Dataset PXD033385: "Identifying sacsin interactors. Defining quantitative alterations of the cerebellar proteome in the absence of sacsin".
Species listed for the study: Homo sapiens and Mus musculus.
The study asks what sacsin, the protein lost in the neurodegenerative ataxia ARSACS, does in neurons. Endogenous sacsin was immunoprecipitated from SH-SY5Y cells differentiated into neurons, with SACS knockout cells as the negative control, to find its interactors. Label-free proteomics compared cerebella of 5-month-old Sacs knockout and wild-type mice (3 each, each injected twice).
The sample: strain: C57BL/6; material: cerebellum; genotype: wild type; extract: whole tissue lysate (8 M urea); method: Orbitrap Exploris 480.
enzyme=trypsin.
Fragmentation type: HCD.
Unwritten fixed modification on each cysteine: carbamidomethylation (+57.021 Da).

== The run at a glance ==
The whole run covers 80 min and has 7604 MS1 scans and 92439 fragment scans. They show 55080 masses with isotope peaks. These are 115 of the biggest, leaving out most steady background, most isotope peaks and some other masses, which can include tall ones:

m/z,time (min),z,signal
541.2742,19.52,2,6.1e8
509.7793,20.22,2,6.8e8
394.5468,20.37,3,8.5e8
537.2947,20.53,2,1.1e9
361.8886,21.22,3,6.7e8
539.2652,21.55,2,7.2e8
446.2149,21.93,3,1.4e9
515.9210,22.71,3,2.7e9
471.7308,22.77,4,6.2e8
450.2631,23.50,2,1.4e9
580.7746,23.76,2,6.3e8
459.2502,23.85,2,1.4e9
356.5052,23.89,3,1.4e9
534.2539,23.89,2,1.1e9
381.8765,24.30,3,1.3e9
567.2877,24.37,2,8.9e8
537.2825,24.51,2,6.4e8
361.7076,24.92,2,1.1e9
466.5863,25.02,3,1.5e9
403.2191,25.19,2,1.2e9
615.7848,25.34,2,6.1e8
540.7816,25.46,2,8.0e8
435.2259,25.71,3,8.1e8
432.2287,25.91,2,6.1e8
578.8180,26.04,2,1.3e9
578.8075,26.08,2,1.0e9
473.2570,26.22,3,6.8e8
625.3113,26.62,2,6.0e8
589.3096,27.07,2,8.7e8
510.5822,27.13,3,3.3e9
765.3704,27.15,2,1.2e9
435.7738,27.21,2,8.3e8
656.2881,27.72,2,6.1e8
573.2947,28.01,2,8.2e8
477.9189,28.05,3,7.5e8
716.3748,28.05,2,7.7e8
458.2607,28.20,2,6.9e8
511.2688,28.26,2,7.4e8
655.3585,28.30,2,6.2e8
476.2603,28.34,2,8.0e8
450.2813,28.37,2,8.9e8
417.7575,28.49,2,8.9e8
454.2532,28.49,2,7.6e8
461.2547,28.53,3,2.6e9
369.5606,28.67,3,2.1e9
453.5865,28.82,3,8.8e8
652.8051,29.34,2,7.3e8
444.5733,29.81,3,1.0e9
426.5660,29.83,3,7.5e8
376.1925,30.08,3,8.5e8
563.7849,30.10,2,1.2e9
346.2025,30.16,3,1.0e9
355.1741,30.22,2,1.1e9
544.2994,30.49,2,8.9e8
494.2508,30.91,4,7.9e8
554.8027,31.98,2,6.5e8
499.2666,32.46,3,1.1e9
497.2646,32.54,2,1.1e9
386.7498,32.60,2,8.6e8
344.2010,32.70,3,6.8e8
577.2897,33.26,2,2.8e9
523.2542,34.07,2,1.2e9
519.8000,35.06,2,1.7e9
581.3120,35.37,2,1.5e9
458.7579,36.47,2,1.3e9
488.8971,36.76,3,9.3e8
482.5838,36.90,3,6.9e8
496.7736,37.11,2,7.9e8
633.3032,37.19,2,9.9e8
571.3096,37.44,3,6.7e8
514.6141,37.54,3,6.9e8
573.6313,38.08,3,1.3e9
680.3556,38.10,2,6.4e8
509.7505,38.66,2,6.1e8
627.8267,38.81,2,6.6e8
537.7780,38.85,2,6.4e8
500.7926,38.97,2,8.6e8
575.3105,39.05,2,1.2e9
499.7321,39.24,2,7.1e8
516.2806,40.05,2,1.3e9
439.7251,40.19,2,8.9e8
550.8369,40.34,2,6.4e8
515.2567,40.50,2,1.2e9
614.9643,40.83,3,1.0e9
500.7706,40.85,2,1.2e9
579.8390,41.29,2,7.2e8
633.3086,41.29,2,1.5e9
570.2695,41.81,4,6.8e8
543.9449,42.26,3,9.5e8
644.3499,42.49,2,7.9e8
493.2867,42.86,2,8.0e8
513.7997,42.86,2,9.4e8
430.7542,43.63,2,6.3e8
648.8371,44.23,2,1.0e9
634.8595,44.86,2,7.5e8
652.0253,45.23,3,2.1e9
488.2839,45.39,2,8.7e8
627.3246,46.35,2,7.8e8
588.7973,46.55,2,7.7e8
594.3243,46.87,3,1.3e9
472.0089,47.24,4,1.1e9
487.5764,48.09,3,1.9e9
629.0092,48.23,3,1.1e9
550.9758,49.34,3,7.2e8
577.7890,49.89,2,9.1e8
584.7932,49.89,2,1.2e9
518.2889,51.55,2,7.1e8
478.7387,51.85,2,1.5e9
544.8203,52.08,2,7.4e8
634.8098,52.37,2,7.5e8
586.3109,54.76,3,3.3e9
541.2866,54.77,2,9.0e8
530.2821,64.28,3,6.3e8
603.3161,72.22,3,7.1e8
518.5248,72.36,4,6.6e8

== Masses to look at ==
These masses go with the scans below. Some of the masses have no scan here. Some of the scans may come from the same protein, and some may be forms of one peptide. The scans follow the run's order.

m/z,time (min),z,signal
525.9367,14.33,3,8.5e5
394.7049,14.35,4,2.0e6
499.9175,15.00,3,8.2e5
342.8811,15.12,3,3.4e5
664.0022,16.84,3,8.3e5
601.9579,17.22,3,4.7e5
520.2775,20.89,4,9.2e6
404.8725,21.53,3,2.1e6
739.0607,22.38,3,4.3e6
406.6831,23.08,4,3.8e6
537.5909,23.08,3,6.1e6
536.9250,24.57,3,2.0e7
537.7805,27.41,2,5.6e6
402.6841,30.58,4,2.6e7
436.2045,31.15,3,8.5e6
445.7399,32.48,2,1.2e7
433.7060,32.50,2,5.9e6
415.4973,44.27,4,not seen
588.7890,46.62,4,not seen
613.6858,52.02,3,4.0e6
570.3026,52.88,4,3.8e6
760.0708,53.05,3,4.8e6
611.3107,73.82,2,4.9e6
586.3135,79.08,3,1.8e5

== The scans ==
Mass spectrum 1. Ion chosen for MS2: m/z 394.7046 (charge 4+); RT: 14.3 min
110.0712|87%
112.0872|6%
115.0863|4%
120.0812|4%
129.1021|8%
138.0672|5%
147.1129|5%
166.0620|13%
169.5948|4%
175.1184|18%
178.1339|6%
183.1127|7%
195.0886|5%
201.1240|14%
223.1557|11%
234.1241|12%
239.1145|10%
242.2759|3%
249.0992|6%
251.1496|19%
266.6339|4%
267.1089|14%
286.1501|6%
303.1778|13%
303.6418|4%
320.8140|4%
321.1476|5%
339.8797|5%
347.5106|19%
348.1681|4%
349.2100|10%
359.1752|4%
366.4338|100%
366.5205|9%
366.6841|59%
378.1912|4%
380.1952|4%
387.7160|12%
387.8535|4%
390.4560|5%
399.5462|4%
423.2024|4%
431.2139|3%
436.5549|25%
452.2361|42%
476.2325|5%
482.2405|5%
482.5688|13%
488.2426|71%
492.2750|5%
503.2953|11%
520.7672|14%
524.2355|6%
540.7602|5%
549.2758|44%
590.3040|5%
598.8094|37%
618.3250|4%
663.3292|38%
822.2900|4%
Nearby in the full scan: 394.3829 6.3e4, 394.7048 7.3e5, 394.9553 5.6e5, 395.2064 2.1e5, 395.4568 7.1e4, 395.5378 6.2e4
Fragment ions: y1 175.1184, y2 303.1778, y4 503.2953, y5 618.3250, y6^2 387.7160, y7^2 452.2361, y8^2 520.7672, y8^3 347.5106, y9^2 549.2758, y9^3 366.5205, y10^2 598.8094, y10^3 399.5462, y11^2 663.3292, y12^3 488.2426, y12^4 366.4338, b2 251.1496, b3 380.1952, y2-NH3 286.1501, y9-NH3^2 540.7602, y10-NH3^2 590.3040, a2 223.1557, p-NH3^4 390.4560, internal SL-H2O 183.1127, internal GH 195.0886, internal SL 201.1240, internal HE-CO 239.1145, internal HE-H2O 249.0992, internal HE 267.1089, internal HEVG 423.2024, H immonium 110.0712, R-NH3 immonium 112.0872, y12^4 13C 366.6841
Proposed sequence: LHEVGHERDSLQR
Confidence: 99%
Source protein: Liprin-alpha 1 (Ppfia1, B8QI33)

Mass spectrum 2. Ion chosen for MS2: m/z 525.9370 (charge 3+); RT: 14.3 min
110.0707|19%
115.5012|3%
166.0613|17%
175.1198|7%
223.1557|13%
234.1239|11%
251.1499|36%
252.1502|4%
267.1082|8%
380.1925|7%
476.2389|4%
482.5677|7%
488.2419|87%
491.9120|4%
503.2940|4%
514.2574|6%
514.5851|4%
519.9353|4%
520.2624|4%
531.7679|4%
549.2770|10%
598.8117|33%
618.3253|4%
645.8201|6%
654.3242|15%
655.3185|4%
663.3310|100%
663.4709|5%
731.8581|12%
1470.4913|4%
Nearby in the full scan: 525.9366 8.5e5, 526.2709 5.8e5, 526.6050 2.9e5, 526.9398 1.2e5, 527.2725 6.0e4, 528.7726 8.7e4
The same neutral mass as scan 1, in a different charge state and at about the same time. Recurring here: that scan's b3, y1, y4, y5, y9^2, y10^2, y11^2 and y12^3.
Fragment ions: y1 175.1198, y4 503.2940, y4^2 252.1502, y5 618.3253, y9^2 549.2770, y10^2 598.8117, y11^2 663.3310, y12^2 731.8581, y12^3 488.2419, b2 251.1499, b3 380.1925, y11-H2O^2 654.3242, a2 223.1557, p-H2O^3 519.9353, p-NH3^3 520.2624, internal HE 267.1082, H immonium 110.0707
Proposed sequence: LHEVGHERDSLQR
Confidence: 99%
Source protein: Liprin-alpha 1 (Ppfia1, B8QI33)

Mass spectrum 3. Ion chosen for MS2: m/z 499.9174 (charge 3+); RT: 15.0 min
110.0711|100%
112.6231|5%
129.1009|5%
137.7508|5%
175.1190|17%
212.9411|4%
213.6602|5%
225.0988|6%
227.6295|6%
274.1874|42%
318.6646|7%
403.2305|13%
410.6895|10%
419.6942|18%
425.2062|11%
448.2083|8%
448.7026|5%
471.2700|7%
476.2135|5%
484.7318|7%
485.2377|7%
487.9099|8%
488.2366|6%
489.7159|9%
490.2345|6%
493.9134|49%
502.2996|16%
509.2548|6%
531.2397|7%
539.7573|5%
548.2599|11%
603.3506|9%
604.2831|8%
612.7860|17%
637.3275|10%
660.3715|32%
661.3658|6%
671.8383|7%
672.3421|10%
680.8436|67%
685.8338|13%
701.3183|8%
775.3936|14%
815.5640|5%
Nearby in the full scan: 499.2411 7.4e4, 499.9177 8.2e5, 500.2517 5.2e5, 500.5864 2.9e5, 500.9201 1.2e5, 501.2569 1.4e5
Fragment ions: y1 175.1190, y2 274.1874, y3 403.2305, y4 502.2996, y5 603.3506, y6 660.3715, y7 775.3936, y12^2 637.3275, y13^2 680.8436, b2 225.0988, b6^2 318.6646, b8^2 419.6942, b9^2 448.2083, b11^2 548.2599, b12^2 612.7860, y13-H2O^2 671.8383, y13-NH3^2 672.3421, b8-H2O^2 410.6895, b10-H2O^2 489.7159, b11-NH3^2 539.7573, p-H2O^3 493.9134, H immonium 110.0711
Proposed sequence: HSRTPGSDGTVEVR
Confidence: 99%
Source protein: Immunoglobulin superfamily member 21 (Igsf21, Q7TNR6)

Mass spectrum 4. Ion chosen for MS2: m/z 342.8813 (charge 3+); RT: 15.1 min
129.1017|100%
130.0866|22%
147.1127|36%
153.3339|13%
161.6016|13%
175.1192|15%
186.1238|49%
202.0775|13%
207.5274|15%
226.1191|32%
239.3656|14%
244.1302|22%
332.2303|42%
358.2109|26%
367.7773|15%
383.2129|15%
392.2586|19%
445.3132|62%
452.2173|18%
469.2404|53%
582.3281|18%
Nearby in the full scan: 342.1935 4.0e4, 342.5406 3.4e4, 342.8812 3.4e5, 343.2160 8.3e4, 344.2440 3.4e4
Fragment ions: y1 147.1127, y3 332.2303, y4 445.3132, y7^2 392.2586, b2 244.1302, b4 469.2404, b5 582.3281, y1-H2O 129.1017, y1-NH3 130.0866, b2-H2O 226.1191, b4-NH3 452.2173, internal GK 186.1238
Proposed sequence: KDPQLLGKK
Confidence: 99%
Source protein: G protein-regulated inducer of neurite outgrowth 1 (Gprin1, Q3UNH4)

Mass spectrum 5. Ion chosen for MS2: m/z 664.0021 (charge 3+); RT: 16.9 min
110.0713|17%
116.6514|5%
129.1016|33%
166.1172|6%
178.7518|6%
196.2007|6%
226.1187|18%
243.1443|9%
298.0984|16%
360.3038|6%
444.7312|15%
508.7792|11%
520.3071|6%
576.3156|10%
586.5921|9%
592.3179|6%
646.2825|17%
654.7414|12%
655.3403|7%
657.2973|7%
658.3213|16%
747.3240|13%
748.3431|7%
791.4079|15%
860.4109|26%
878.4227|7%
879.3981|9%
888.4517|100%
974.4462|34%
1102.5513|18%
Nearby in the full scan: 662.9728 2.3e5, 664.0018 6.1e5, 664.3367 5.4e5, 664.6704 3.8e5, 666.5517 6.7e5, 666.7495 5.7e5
Fragment ions: y6 576.3156, y9 791.4079, y10 888.4517, y10^2 444.7312, y11^2 508.7792, b6 646.2825, b7 747.3240, b8 860.4109, b9 974.4462, b10 1102.5513, p-NH3^3 658.3213, internal NK 243.1443
Proposed sequence: RASSEDTLNKPGSASSGVAR
Confidence: 90%
Source protein: Cytospin-B (Specc1, Q5SXY1)

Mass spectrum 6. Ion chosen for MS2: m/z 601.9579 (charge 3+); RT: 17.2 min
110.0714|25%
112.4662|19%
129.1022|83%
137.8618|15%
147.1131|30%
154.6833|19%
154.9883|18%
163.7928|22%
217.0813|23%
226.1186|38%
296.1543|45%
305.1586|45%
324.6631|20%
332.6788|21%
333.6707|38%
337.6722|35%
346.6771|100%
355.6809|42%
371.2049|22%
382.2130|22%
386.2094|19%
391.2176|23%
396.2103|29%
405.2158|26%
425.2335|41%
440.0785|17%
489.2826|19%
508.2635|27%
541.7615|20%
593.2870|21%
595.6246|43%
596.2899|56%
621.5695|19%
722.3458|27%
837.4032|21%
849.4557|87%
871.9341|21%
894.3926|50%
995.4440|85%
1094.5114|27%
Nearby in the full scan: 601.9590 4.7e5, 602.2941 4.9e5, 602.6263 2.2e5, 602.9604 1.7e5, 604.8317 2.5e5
Fragment ions: y1 147.1131, y5^2 296.1543, y6 722.3458, y8 894.3926, y9 995.4440, y10 1094.5114, b3 371.2049, b4 508.2635, b5^2 305.1586, b6^2 355.6809, b7^2 405.2158, b10^2 541.7615, y1-H2O 129.1022, b6-H2O^2 346.6771, b7-H2O^2 396.2103, p-NH3^3 596.2899, H immonium 110.0714
Proposed sequence: RVDHTTVTGN(deam)MQTSQK
Confidence: 95%
Source protein: G protein-regulated inducer of neurite outgrowth 1 (Gprin1, Q3UNH4)

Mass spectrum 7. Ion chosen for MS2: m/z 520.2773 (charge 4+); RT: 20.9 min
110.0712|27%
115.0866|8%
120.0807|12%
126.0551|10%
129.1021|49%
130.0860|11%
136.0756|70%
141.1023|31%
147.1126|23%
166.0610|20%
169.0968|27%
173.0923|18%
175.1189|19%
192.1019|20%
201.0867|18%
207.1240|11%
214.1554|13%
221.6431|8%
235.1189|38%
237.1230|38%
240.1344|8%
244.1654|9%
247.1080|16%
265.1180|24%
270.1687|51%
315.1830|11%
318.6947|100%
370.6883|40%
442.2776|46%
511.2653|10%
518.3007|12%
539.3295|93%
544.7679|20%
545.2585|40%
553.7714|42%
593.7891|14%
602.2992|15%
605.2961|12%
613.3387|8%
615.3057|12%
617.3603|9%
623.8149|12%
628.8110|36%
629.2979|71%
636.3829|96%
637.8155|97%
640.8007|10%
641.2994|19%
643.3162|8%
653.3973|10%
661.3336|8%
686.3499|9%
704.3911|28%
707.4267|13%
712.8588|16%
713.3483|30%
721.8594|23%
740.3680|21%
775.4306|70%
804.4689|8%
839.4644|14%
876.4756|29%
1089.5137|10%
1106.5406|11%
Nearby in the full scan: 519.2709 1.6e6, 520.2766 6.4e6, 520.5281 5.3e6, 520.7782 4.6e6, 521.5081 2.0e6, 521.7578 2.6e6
Fragment ions: y1 175.1189, y4 442.2776, y4^2 221.6431, y5 539.3295, y5^2 270.1687, y6 636.3829, y6^2 318.6947, y7 707.4267, y8 804.4689, b10 1106.5406, b10^2 553.7714, b11^2 602.2992, b12^2 637.8155, b14^2 721.8594, b10-NH3 1089.5137, b10-H2O^2 544.7679, b10-NH3^2 545.2585, b11-NH3^2 593.7891, b12-H2O^2 628.8110, b12-NH3^2 629.2979, b14-H2O^2 712.8588, b14-NH3^2 713.3483, a2 214.1554, internal AP-CO 141.1023, internal AP 169.0968, internal APA 240.1344, H immonium 110.0712
Proposed sequence: QIEEHGRQGAPAPAPPPAVR
Confidence: 90%
Source protein: G protein-regulated inducer of neurite outgrowth 1 (Gprin1, Q3UNH4)

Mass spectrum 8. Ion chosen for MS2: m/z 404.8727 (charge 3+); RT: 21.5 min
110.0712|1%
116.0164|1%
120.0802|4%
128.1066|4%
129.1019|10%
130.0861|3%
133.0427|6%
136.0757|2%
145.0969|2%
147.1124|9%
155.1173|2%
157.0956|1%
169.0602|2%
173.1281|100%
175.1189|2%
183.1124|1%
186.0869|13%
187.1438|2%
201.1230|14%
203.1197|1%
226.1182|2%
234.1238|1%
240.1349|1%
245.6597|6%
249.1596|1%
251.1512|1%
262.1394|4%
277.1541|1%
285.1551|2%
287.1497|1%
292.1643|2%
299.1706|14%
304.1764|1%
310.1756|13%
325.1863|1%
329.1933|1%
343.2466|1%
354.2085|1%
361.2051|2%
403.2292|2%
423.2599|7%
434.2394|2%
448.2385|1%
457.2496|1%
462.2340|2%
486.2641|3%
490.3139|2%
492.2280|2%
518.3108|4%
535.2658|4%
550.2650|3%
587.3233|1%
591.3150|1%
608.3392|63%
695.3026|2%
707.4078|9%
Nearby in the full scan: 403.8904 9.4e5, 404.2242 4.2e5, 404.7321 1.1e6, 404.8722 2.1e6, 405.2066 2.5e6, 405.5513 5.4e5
Fragment ions: y1 147.1124, y2 262.1394, y3 361.2051, y4 448.2385, y5 535.2658, y6 695.3026, b2 304.1764, b3^2 203.1197, b4 518.3108, y1-H2O 129.1019, y1-NH3 130.0861, b2-NH3 287.1497, a4 490.3139, F immonium 120.0802, C(cam) immonium 133.0427
Proposed sequence: FRTICSSVDK
Confidence: 90%
Source protein: Histidine--tRNA ligase, cytoplasmic (Hars1, Q61035)

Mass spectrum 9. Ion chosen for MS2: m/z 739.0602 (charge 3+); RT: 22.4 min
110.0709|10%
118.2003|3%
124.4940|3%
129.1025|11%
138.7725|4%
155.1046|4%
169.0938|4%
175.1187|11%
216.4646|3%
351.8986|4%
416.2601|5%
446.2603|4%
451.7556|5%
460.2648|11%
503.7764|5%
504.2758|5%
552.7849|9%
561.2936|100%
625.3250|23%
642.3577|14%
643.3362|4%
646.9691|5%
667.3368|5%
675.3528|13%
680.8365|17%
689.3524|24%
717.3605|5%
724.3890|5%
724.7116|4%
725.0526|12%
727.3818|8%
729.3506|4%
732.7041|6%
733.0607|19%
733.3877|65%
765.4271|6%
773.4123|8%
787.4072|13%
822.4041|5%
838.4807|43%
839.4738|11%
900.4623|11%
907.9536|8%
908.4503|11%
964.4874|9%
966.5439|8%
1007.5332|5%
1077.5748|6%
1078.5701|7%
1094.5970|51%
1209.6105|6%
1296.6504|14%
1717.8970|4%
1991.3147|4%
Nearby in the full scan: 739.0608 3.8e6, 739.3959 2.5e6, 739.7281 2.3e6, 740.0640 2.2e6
Fragment ions: y1 175.1187, y3 416.2601, y5 642.3577, y7 838.4807, y8 966.5439, y9 1094.5970, y10 1209.6105, y11 1296.6504, y12^2 717.3605, b8^2 460.2648, b9^2 503.7764, b10^2 561.2936, b11^2 625.3250, b12^2 689.3524, b14^2 787.4072, b16^2 900.4623, b17^2 964.4874, y6-NH3 724.3890, y9-NH3 1077.5748, b7-NH3 765.4271, b8-NH3^2 451.7556, b10-NH3^2 552.7849, b12-NH3^2 680.8365, p-H2O^3 733.0607, p-NH3^3 733.3877, H immonium 110.0709, b9^2 13C 504.2758, y9-NH3 13C 1078.5701
Proposed sequence: RRSTAPLHSDQQPVPEQLR
Confidence: 99%
Source protein: Diacylglycerol kinase zeta (Dgkz, Q80UP3)

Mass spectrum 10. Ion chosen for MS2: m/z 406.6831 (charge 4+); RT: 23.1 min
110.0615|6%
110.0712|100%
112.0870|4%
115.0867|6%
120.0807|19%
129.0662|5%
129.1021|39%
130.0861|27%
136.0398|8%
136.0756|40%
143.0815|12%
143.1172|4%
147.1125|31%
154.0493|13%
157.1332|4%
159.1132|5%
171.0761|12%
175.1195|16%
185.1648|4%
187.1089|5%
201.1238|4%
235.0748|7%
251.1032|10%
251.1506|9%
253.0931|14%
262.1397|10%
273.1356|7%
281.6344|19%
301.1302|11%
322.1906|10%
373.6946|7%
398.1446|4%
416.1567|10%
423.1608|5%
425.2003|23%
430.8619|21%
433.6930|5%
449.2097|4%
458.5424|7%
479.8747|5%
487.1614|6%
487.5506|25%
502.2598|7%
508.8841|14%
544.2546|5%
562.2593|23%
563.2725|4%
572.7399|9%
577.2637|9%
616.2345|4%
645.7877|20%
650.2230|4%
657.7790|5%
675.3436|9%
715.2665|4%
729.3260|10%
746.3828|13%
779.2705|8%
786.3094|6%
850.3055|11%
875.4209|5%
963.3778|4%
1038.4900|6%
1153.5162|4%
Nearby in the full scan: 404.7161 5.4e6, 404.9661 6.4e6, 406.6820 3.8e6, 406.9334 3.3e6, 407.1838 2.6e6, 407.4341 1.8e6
Fragment ions: y1 147.1125, y2 262.1397, y3 425.2003, y4 562.2593, y4^2 281.6344, y5 675.3436, y6 746.3828, y6^2 373.6946, y7 875.4209, y8 1038.4900, y9 1153.5162, y9^2 577.2637, y10^2 645.7877, y10^3 430.8619, y11^3 479.8747, y12^3 508.8841, b2 187.1089, y1-H2O 129.1021, y1-NH3 130.0861, y4-H2O 544.2546, a2 159.1132, internal SM(ox) 235.0748, internal LH 251.1506, internal HD 253.0931, internal HY-CO 273.1356, internal HY 301.1302, internal HDY 416.1567, internal SM(ox)HD 487.1614, H immonium 110.0712, Y immonium 136.0756
Proposed sequence: VSM(ox)HDYEALHYDK
Confidence: 99%
Source protein: Diacylglycerol kinase zeta (Dgkz, Q80UP3)

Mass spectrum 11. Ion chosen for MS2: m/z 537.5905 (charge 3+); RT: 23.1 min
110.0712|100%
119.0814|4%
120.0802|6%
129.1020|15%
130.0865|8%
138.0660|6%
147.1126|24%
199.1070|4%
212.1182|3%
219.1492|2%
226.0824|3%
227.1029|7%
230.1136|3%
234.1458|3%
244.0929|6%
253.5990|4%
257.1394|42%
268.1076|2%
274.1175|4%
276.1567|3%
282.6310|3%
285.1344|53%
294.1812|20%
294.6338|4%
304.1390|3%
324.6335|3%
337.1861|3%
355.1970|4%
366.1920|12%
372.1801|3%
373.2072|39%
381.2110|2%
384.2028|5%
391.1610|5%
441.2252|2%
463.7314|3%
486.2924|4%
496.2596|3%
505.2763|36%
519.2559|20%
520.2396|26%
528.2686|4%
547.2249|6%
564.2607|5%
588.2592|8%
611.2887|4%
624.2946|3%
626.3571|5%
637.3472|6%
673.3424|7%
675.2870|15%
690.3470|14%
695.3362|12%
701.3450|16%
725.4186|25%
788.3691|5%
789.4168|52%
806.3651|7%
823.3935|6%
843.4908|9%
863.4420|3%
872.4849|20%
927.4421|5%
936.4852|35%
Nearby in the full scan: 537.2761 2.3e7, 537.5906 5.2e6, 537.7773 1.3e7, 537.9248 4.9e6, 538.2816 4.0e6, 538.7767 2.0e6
Fragment ions: y1 147.1126, y2 234.1458, y3 381.2110, y5 624.2946, y6 695.3362, y7 823.3935, y8 936.4852, b2 304.1390, b4 547.2249, b4^2 274.1175, b5 675.2870, b6 788.3691, y1-H2O 129.1020, y1-NH3 130.0865, y7-NH3 806.3651, b5-CH4SO 611.2887, F immonium 120.0802
Proposed sequence: RM(ox)QDQLQAQDFSK
Confidence: 99%
Source protein: EH domain-containing protein 3 (Ehd3, Q9QXY6)

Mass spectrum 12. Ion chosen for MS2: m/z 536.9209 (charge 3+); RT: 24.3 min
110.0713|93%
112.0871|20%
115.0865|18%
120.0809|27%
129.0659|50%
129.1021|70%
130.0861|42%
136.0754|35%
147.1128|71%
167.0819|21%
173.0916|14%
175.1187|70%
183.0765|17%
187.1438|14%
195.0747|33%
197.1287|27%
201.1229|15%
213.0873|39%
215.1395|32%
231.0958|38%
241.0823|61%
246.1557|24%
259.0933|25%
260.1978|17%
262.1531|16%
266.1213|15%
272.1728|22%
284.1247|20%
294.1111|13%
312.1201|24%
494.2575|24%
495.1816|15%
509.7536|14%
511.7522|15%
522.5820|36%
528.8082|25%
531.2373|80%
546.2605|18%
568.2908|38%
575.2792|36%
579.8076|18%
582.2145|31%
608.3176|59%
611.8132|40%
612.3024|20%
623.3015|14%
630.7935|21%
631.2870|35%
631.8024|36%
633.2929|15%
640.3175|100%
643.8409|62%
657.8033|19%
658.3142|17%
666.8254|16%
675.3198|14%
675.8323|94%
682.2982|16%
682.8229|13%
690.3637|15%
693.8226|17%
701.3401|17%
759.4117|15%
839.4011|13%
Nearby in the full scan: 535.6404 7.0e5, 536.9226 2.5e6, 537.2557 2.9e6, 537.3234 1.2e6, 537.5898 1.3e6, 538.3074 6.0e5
Fragment ions: y1 147.1128, y2 260.1978, y4 494.2575, y5 623.3015, y8^2 511.7522, y9^2 568.2908, y10^2 611.8132, y11^2 640.3175, y12^2 675.8323, b2 259.0933, y1-H2O 129.1021, y1-NH3 130.0861, y10-CH4SO^2 579.8076, y11-CH4SO^2 608.3176, y11-NH3^2 631.8024, y12-CH4SO^2 643.8409, y12-H2O^2 666.8254, b2-H2O 241.0823, b3-H2O 312.1201, b8-H2O 839.4011, a2 231.0958, p-NH3^3 531.2373, R-NH3 immonium 112.0871
Proposed sequence: EEAGSLRNEESM(ox)LK
Confidence: 99%
Source protein: G protein-regulated inducer of neurite outgrowth 1 (Gprin1, Q3UNH4)

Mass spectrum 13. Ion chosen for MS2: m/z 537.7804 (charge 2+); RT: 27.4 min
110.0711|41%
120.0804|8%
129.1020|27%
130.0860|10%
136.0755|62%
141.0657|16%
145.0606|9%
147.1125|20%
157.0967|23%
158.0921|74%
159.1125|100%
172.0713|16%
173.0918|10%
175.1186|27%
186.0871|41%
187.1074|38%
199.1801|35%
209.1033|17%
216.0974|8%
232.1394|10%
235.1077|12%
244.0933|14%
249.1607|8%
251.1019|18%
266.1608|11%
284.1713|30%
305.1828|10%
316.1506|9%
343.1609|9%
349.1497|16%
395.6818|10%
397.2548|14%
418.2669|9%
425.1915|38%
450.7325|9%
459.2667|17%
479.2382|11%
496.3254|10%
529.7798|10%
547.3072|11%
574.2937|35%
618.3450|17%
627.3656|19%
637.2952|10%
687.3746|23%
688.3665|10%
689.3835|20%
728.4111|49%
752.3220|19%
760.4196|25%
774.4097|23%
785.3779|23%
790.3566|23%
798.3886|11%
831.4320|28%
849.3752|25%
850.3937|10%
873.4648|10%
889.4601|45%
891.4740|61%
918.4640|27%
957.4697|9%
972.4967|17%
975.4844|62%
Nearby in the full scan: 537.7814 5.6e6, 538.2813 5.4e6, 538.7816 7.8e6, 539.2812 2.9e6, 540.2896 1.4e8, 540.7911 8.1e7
Fragment ions: y1 175.1186, y2 232.1394, y4 459.2667, y5 574.2937, y6 687.3746, y7 774.4097, y8 831.4320, y9 918.4640, y10 975.4844, b2 157.0967, y1-NH3 158.0921, y9-H2O^2 450.7325, y10-H2O 957.4697, y10-H2O^2 479.2382, a2 129.1020, internal LDN 343.1609
Proposed sequence: VGSGSLDNLGR
Confidence: 99%
Source protein: Liprin-alpha 1 (Ppfia1, B8QI33)
Further peaks fit a co-eluting peptide: SVEAAAELSAK/2 at m/z 538.28, with y1 147.1125, b2 187.1074, y3 305.1828, b3 316.1506, y4 418.2669, y5 547.3072, y6 618.3450, y7 689.3835, y8 760.4196, y9 889.4601

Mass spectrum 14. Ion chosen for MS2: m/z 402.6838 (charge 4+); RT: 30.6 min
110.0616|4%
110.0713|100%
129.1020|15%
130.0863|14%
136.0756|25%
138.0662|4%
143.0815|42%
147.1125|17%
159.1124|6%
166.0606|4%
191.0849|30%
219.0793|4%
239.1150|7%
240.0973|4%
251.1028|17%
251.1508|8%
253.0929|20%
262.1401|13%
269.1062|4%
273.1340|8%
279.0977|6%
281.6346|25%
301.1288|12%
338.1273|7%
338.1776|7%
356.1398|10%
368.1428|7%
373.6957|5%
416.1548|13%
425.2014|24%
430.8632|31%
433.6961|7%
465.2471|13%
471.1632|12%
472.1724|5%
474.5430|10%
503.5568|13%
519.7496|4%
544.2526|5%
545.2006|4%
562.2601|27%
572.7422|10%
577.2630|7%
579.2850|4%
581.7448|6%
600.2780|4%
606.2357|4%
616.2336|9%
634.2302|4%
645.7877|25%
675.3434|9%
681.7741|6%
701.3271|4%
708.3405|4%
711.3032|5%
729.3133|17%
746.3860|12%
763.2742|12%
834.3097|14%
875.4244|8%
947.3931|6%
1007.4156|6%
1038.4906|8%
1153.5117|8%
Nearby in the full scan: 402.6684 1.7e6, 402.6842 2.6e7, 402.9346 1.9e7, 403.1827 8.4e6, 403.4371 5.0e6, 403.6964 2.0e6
Compared with scan 10, the neutral mass is about 16.00 Da lighter. The peaks in common include that scan's y6, y6^2, y7, y8, y9, y9^2, y10^2 and y10^3. Moved by the same mass, divided by the ion's charge: scan 10's y11^3 to 474.5430, y12^3 to 503.5568.
Fragment ions: y1 147.1125, y2 262.1401, y3 425.2014, y4 562.2601, y4^2 281.6346, y5 675.3434, y5^2 338.1776, y6 746.3860, y6^2 373.6957, y7 875.4244, y8 1038.4906, y8^2 519.7496, y9 1153.5117, y9^2 577.2630, y10^2 645.7877, y10^3 430.8632, y11^2 711.3032, y11^3 474.5430, y12^3 503.5568, y1-H2O 129.1020, y1-NH3 130.0863, y4-H2O 544.2526, a2 159.1124, internal SM-CO 191.0849, internal SM 219.0793, internal DY-CO 251.1028, internal LH 251.1508, internal HD 253.0929, internal MH 269.1062, internal HY-CO 273.1340, internal DY 279.0977, internal HY 301.1288, internal SMH-H2O 338.1273, internal SMH 356.1398, internal HDY 416.1548, internal SMHD 471.1632, internal HDYE 545.2006, H immonium 110.0713, Y immonium 136.0756
Proposed sequence: VSMHDYEALHYDK
Confidence: 99%
Source protein: Diacylglycerol kinase zeta (Dgkz, Q80UP3)

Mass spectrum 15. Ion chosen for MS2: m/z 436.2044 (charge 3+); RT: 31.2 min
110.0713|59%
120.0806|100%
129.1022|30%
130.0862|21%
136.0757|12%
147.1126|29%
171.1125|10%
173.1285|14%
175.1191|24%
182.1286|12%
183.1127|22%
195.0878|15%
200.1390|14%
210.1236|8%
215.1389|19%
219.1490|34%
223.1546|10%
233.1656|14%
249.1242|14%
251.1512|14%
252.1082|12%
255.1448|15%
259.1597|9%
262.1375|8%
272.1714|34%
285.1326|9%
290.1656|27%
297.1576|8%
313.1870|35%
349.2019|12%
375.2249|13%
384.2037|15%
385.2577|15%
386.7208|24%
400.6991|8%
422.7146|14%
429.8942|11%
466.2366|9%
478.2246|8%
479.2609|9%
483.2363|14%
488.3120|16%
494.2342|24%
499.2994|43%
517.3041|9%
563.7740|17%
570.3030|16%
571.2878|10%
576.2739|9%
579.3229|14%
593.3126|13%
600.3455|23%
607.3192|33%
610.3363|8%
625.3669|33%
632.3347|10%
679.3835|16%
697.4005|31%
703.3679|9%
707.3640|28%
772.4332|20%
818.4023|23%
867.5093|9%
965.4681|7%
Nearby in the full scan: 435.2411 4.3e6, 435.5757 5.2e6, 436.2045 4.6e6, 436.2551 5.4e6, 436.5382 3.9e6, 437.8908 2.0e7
Fragment ions: y1 175.1191, y4 570.3030, y5 707.3640, y6^2 422.7146, y7-H2O^2 478.2246, H immonium 110.0713, F immonium 120.0806
Proposed sequence: ACVEHHTFFR as its M+3 isotope
Confidence: 45%
Could also be: CNQGRGRESSR (5%)
Source protein: Tyrosine-protein phosphatase non-receptor type 4 (Ptpn4, Q9WU22), if the peptide is right

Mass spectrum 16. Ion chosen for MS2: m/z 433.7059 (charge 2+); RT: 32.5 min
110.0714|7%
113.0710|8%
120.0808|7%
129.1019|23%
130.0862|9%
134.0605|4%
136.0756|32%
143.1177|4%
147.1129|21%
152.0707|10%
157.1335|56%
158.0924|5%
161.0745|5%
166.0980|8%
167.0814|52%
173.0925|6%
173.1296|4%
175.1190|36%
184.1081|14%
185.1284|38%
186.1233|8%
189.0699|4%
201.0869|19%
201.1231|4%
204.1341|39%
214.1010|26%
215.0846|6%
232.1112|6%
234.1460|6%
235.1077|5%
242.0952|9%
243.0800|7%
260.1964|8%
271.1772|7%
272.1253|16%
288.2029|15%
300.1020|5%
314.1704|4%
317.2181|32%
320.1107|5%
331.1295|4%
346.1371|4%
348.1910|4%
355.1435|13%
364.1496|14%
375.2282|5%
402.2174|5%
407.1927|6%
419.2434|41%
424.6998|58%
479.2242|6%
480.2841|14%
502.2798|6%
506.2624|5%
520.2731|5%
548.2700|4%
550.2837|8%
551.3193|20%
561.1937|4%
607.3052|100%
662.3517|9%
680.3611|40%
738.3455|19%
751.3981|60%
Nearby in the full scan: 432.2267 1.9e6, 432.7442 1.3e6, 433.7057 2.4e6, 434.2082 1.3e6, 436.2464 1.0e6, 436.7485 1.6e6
Fragment ions: y1 175.1190, y2 288.2029, y3 419.2434, y4 550.2837, y5 607.3052, y6 738.3455, y1-NH3 158.0924, y2-NH3 271.1772, y3-NH3 402.2174, b2-H2O 242.0952, b2-NH3 243.0800, b3-NH3 300.1020, b5-H2O 561.1937, a2 232.1112, p-H2O^2 424.6998, internal MGM 320.1107
Proposed sequence: QMGMMLR
Confidence: 99%
Source protein: Dual specificity calcium/calmodulin-dependent 3',5'-cyclic nucleotide phosphodiesterase 1C (Pde1c, Q64338)

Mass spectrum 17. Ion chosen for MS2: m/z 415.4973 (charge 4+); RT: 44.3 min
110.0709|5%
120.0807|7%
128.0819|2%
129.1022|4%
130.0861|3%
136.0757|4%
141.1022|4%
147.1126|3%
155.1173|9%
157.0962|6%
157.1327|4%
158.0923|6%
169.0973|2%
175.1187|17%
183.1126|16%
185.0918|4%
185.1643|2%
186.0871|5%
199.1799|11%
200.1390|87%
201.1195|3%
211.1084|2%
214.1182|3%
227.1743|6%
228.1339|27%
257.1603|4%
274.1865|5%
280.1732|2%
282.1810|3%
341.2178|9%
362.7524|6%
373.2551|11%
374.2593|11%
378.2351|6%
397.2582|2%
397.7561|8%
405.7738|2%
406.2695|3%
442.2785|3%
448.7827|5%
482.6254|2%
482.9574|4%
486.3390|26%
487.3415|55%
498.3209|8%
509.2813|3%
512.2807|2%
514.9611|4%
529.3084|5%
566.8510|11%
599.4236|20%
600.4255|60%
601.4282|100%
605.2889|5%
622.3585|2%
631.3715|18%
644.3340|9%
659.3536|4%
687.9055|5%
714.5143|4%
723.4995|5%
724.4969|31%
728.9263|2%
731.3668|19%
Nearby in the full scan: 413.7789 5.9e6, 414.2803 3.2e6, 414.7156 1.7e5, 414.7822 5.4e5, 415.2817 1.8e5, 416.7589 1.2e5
Fragment ions: y1 175.1187, y7^2 448.7827, y8^2 498.3209, y9^2 566.8510, y9^3 378.2351, y10^2 631.3715, y12^3 482.6254, b2 214.1182, y1-NH3 158.0923, a3 257.1603, H immonium 110.0709, y12^3 13C 482.9574
Proposed sequence: VNAIEHVIIPRIER
Confidence: 90%
Source protein: V-type proton ATPase subunit D (Atp6v1d, P57746)

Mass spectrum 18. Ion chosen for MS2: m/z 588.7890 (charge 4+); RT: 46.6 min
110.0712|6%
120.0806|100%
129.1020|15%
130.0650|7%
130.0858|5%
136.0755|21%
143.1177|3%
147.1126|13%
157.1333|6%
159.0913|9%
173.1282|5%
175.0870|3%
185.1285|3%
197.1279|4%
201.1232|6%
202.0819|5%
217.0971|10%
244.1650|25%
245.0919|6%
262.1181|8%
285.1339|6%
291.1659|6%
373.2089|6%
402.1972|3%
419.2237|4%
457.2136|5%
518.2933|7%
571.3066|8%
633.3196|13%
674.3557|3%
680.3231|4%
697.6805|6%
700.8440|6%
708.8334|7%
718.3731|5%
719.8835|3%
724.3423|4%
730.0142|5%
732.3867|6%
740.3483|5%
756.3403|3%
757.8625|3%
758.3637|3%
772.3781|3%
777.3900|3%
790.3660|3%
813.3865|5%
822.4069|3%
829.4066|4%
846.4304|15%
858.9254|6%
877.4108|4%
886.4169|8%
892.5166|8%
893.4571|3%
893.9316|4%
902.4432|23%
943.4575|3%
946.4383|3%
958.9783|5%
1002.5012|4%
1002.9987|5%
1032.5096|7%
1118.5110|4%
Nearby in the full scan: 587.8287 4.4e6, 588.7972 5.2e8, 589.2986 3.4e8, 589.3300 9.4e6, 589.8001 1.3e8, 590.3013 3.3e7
Fragment ions: y1 147.1126, y3 291.1659, y4 419.2237, y5 518.2933, y6 633.3196, y7 732.3867, y8 846.4304, y9 1032.5096, y12^2 719.8835, y13^2 777.3900, y14^2 858.9254, y15^2 902.4432, y16^2 958.9783, y17^2 1002.5012, y18^3 697.6805, b2 262.1181, y1-H2O 129.1020, y1-NH3 130.0858, y4-NH3 402.1972, y8-NH3 829.4066, y15-NH3^2 893.9316, b2-NH3 245.0919, internal SI-CO 173.1282, internal SI 201.1232, internal NS 202.0819, H immonium 110.0712, F immonium 120.0806, Y immonium 136.0755, W immonium 159.0913, y17^2 13C 1002.9987
Proposed sequence: FNSSISYDRHLWNVDVQGSK
Confidence: 99%
Source protein: Argininosuccinate lyase (Asl, Q91YI0)

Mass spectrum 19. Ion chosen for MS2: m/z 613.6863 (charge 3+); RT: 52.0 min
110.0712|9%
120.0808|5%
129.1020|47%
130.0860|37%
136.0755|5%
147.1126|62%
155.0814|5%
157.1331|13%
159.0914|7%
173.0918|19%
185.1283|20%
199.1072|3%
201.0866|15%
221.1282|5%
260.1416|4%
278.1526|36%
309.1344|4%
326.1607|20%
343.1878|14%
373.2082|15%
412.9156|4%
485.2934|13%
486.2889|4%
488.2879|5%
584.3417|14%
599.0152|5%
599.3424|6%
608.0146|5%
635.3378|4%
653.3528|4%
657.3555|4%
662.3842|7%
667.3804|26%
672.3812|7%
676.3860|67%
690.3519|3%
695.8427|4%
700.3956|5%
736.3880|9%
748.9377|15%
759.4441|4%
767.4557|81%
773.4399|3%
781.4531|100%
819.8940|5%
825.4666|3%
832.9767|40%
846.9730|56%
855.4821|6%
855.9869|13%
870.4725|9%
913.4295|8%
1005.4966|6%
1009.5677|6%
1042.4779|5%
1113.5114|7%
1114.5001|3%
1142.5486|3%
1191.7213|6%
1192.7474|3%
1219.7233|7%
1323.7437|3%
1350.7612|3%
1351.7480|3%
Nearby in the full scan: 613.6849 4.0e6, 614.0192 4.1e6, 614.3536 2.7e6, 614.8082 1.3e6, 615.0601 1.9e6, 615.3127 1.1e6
Fragment ions: y1 147.1126, y2 278.1526, y4 488.2879, y6 672.3812, y8 870.4725, y13^2 748.9377, b2 343.1878, b5 700.3956, b7^2 485.2934, b9^2 584.3417, b11 1351.7480, b11^2 676.3860, b13^2 781.4531, b14^2 846.9730, y1-H2O 129.1020, y1-NH3 130.0860, y2-H2O 260.1416, b2-NH3 326.1607, b11-H2O^2 667.3804, p-NH3^3 608.0146, internal PT 199.1072, F immonium 120.0808, W immonium 159.0914
Proposed sequence: WRPFIIRPTPSPLMK
Confidence: 99%
Source protein: Diacylglycerol kinase zeta (Dgkz, Q80UP3)

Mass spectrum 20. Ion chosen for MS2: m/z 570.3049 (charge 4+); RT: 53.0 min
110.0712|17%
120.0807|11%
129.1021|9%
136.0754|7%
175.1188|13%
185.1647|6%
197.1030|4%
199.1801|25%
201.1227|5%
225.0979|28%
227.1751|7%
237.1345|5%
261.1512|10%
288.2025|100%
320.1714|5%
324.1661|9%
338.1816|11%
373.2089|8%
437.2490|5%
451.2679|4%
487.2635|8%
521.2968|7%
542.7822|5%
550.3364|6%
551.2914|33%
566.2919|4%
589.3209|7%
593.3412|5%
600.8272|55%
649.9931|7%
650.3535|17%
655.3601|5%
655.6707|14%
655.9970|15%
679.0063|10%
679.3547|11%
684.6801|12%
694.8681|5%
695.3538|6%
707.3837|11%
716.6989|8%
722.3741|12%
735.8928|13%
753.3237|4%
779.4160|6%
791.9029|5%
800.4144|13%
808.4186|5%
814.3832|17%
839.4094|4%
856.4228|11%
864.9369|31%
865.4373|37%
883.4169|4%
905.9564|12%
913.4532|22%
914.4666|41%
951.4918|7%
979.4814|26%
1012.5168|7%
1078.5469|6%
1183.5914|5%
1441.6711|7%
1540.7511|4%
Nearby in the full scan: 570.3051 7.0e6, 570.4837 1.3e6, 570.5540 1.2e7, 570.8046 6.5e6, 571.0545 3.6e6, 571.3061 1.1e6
Fragment ions: y1 175.1188, y2 288.2025, y5^2 373.2089, y7^2 487.2635, y8^2 551.2914, y9^2 600.8272, y11^2 707.3837, y12^2 735.8928, y13^2 800.4144, y14^2 864.9369, y15^2 914.4666, y16^3 655.6707, y17^3 684.6801, y18^3 722.3741, b2 227.1751, b4 451.2679, b5 550.3364, b7 808.4186, b8 865.4373, b9 979.4814, b10 1078.5469, y8-NH3^2 542.7822, y13-NH3^2 791.9029, y14-NH3^2 856.4228, y15-NH3^2 905.9564, a2 199.1801, a9 951.4918, internal SH-CO 197.1030, internal LS 201.1227, internal SH 225.0979, internal HV 237.1345, internal LSH-H2O 320.1714, internal SHV 324.1661, internal LSH 338.1816, internal LSHV 437.2490, H immonium 110.0712
Proposed sequence: ILSHVEEGNVVQLDRWDLR
Confidence: 99%
Source protein: Diacylglycerol kinase zeta (Dgkz, Q80UP3)

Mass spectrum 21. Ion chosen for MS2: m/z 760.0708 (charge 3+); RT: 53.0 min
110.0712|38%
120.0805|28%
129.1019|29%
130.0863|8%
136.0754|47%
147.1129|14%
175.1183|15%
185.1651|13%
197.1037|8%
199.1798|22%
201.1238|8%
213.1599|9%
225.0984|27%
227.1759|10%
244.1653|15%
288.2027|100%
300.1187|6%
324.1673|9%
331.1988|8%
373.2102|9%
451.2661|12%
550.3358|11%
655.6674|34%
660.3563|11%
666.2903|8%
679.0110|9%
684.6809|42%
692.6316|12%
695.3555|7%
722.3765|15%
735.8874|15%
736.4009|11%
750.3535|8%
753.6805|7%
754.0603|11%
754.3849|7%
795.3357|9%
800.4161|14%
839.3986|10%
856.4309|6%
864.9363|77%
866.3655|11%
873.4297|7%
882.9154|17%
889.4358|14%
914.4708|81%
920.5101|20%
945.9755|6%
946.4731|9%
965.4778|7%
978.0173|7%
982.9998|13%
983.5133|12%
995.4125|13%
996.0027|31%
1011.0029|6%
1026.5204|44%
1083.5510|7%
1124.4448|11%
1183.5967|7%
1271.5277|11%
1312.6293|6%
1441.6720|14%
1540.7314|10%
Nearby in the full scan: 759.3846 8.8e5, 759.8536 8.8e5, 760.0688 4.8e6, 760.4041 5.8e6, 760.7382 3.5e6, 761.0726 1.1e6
The same neutral mass as scan 20, in a different charge state and at about the same time. Shared peaks include scan 20's y5^2, y12^2, y13^2, y14^2, y15^2, y16^3, y17^3 and y18^3.
Fragment ions: y1 175.1183, y2 288.2027, y5^2 373.2102, y12^2 735.8874, y13^2 800.4161, y14^2 864.9363, y15^2 914.4708, y16^2 982.9998, y16^3 655.6674, y17^2 1026.5204, y17^3 684.6809, y18^3 722.3765, b2 227.1759, b4 451.2661, b5 550.3358, b17^2 996.0027, y14-NH3^2 856.4309, a2 199.1798, p-H2O^3 754.0603, internal SH-CO 197.1037, internal LS 201.1238, internal SH 225.0984, internal SHV 324.1673, H immonium 110.0712
Proposed sequence: ILSHVEEGNVVQLDRWDLR
Confidence: 99%
Source protein: Diacylglycerol kinase zeta (Dgkz, Q80UP3)

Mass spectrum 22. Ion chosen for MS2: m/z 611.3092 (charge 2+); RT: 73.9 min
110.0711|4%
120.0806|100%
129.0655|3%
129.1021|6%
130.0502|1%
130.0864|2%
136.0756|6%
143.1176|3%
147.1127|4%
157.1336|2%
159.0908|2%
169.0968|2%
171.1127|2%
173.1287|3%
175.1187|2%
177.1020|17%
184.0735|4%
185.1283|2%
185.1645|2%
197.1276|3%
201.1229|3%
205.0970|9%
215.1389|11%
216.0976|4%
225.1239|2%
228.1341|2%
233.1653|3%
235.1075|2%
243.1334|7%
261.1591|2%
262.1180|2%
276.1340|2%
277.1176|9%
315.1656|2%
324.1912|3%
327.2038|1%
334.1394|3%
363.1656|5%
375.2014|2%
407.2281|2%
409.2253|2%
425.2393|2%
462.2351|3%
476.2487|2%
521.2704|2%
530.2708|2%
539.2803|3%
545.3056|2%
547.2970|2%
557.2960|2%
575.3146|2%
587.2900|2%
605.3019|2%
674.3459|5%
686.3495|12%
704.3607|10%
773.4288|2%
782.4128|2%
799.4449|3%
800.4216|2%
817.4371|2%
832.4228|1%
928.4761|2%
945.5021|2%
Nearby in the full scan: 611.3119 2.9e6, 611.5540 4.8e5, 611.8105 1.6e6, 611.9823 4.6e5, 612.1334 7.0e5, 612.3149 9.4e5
Fragment ions: y1 147.1127, y2 261.1591, y7 832.4228, y8 945.5021, b2 277.1176, b5 605.3019, y1-H2O 129.1021, y1-NH3 130.0864, y8-NH3 928.4761, b5-H2O 587.2900, internal TL-H2O 197.1276, internal TL 215.1389, internal NT 216.0976, internal IN 228.1341, F immonium 120.0806
Proposed sequence: EFINTLQDNK
Confidence: 98%
Source protein: Piwi-like protein 3 (PIWIL3, Q7Z3Z3, Homo sapiens)

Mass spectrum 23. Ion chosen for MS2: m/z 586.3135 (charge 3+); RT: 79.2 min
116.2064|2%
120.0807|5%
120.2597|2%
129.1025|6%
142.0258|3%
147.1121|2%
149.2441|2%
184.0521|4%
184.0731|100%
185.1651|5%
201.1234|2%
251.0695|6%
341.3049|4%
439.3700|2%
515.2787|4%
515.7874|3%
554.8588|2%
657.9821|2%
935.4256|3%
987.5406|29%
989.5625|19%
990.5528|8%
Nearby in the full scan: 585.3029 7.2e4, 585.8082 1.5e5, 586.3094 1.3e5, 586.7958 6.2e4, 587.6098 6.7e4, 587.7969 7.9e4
Fragment ions: none
Proposed sequence: not identified

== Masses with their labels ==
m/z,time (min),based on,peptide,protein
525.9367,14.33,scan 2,LHEVGHERDSLQR,Ppfia1
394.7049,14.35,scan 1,LHEVGHERDSLQR,Ppfia1
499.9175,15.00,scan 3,HSRTPGSDGTVEVR,Igsf21
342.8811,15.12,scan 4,KDPQLLGKK,Gprin1
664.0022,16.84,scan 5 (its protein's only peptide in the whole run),RASSEDTLNKPGSASSGVAR,Specc1 (rests on one peptide)
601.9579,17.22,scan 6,RVDHTTVTGN(deam)MQTSQK,Gprin1
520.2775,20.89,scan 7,QIEEHGRQGAPAPAPPPAVR,Gprin1
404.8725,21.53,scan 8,FRTICSSVDK,Hars1
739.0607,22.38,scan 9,RRSTAPLHSDQQPVPEQLR,Dgkz
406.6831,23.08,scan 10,VSM(ox)HDYEALHYDK,Dgkz
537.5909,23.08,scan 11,RM(ox)QDQLQAQDFSK,Ehd3
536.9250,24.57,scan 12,EEAGSLRNEESM(ox)LK,Gprin1
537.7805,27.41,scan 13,VGSGSLDNLGR,Ppfia1
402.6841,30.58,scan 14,VSMHDYEALHYDK,Dgkz
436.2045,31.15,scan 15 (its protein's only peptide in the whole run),ACVEHHTFFR as its M+3 isotope (only a guess),"Ptpn4, if the peptide is right (rests on one peptide)"
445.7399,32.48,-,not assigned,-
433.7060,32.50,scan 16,QMGMMLR,Pde1c
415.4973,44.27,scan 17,VNAIEHVIIPRIER,Atp6v1d
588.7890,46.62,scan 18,FNSSISYDRHLWNVDVQGSK,Asl
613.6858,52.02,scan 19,WRPFIIRPTPSPLMK,Dgkz
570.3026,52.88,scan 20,ILSHVEEGNVVQLDRWDLR,Dgkz
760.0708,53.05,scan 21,ILSHVEEGNVVQLDRWDLR,Dgkz
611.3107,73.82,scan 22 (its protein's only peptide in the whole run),EFINTLQDNK,PIWIL3 (rests on one peptide)
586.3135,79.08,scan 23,not assigned,-

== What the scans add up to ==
- Scans 1, 2 and 13: 2 peptides of Liprin-alpha 1 (Ppfia1, B8QI33). These scans cover residues 68-80 and 688-698 of its 1267 residues.
- Scans 4, 6, 7 and 12: 4 peptides of G protein-regulated inducer of neurite outgrowth 1 (Gprin1, Q3UNH4). These scans cover residues 122-135, 303-311, 404-419 and 867-886 of its 932 residues.
- Scans 9, 10, 14, 19, 20 and 21: 4 peptides of Diacylglycerol kinase zeta (Dgkz, Q80UP3). These scans cover residues 281-295, 405-423, 628-646 and 652-664 of its 929 residues.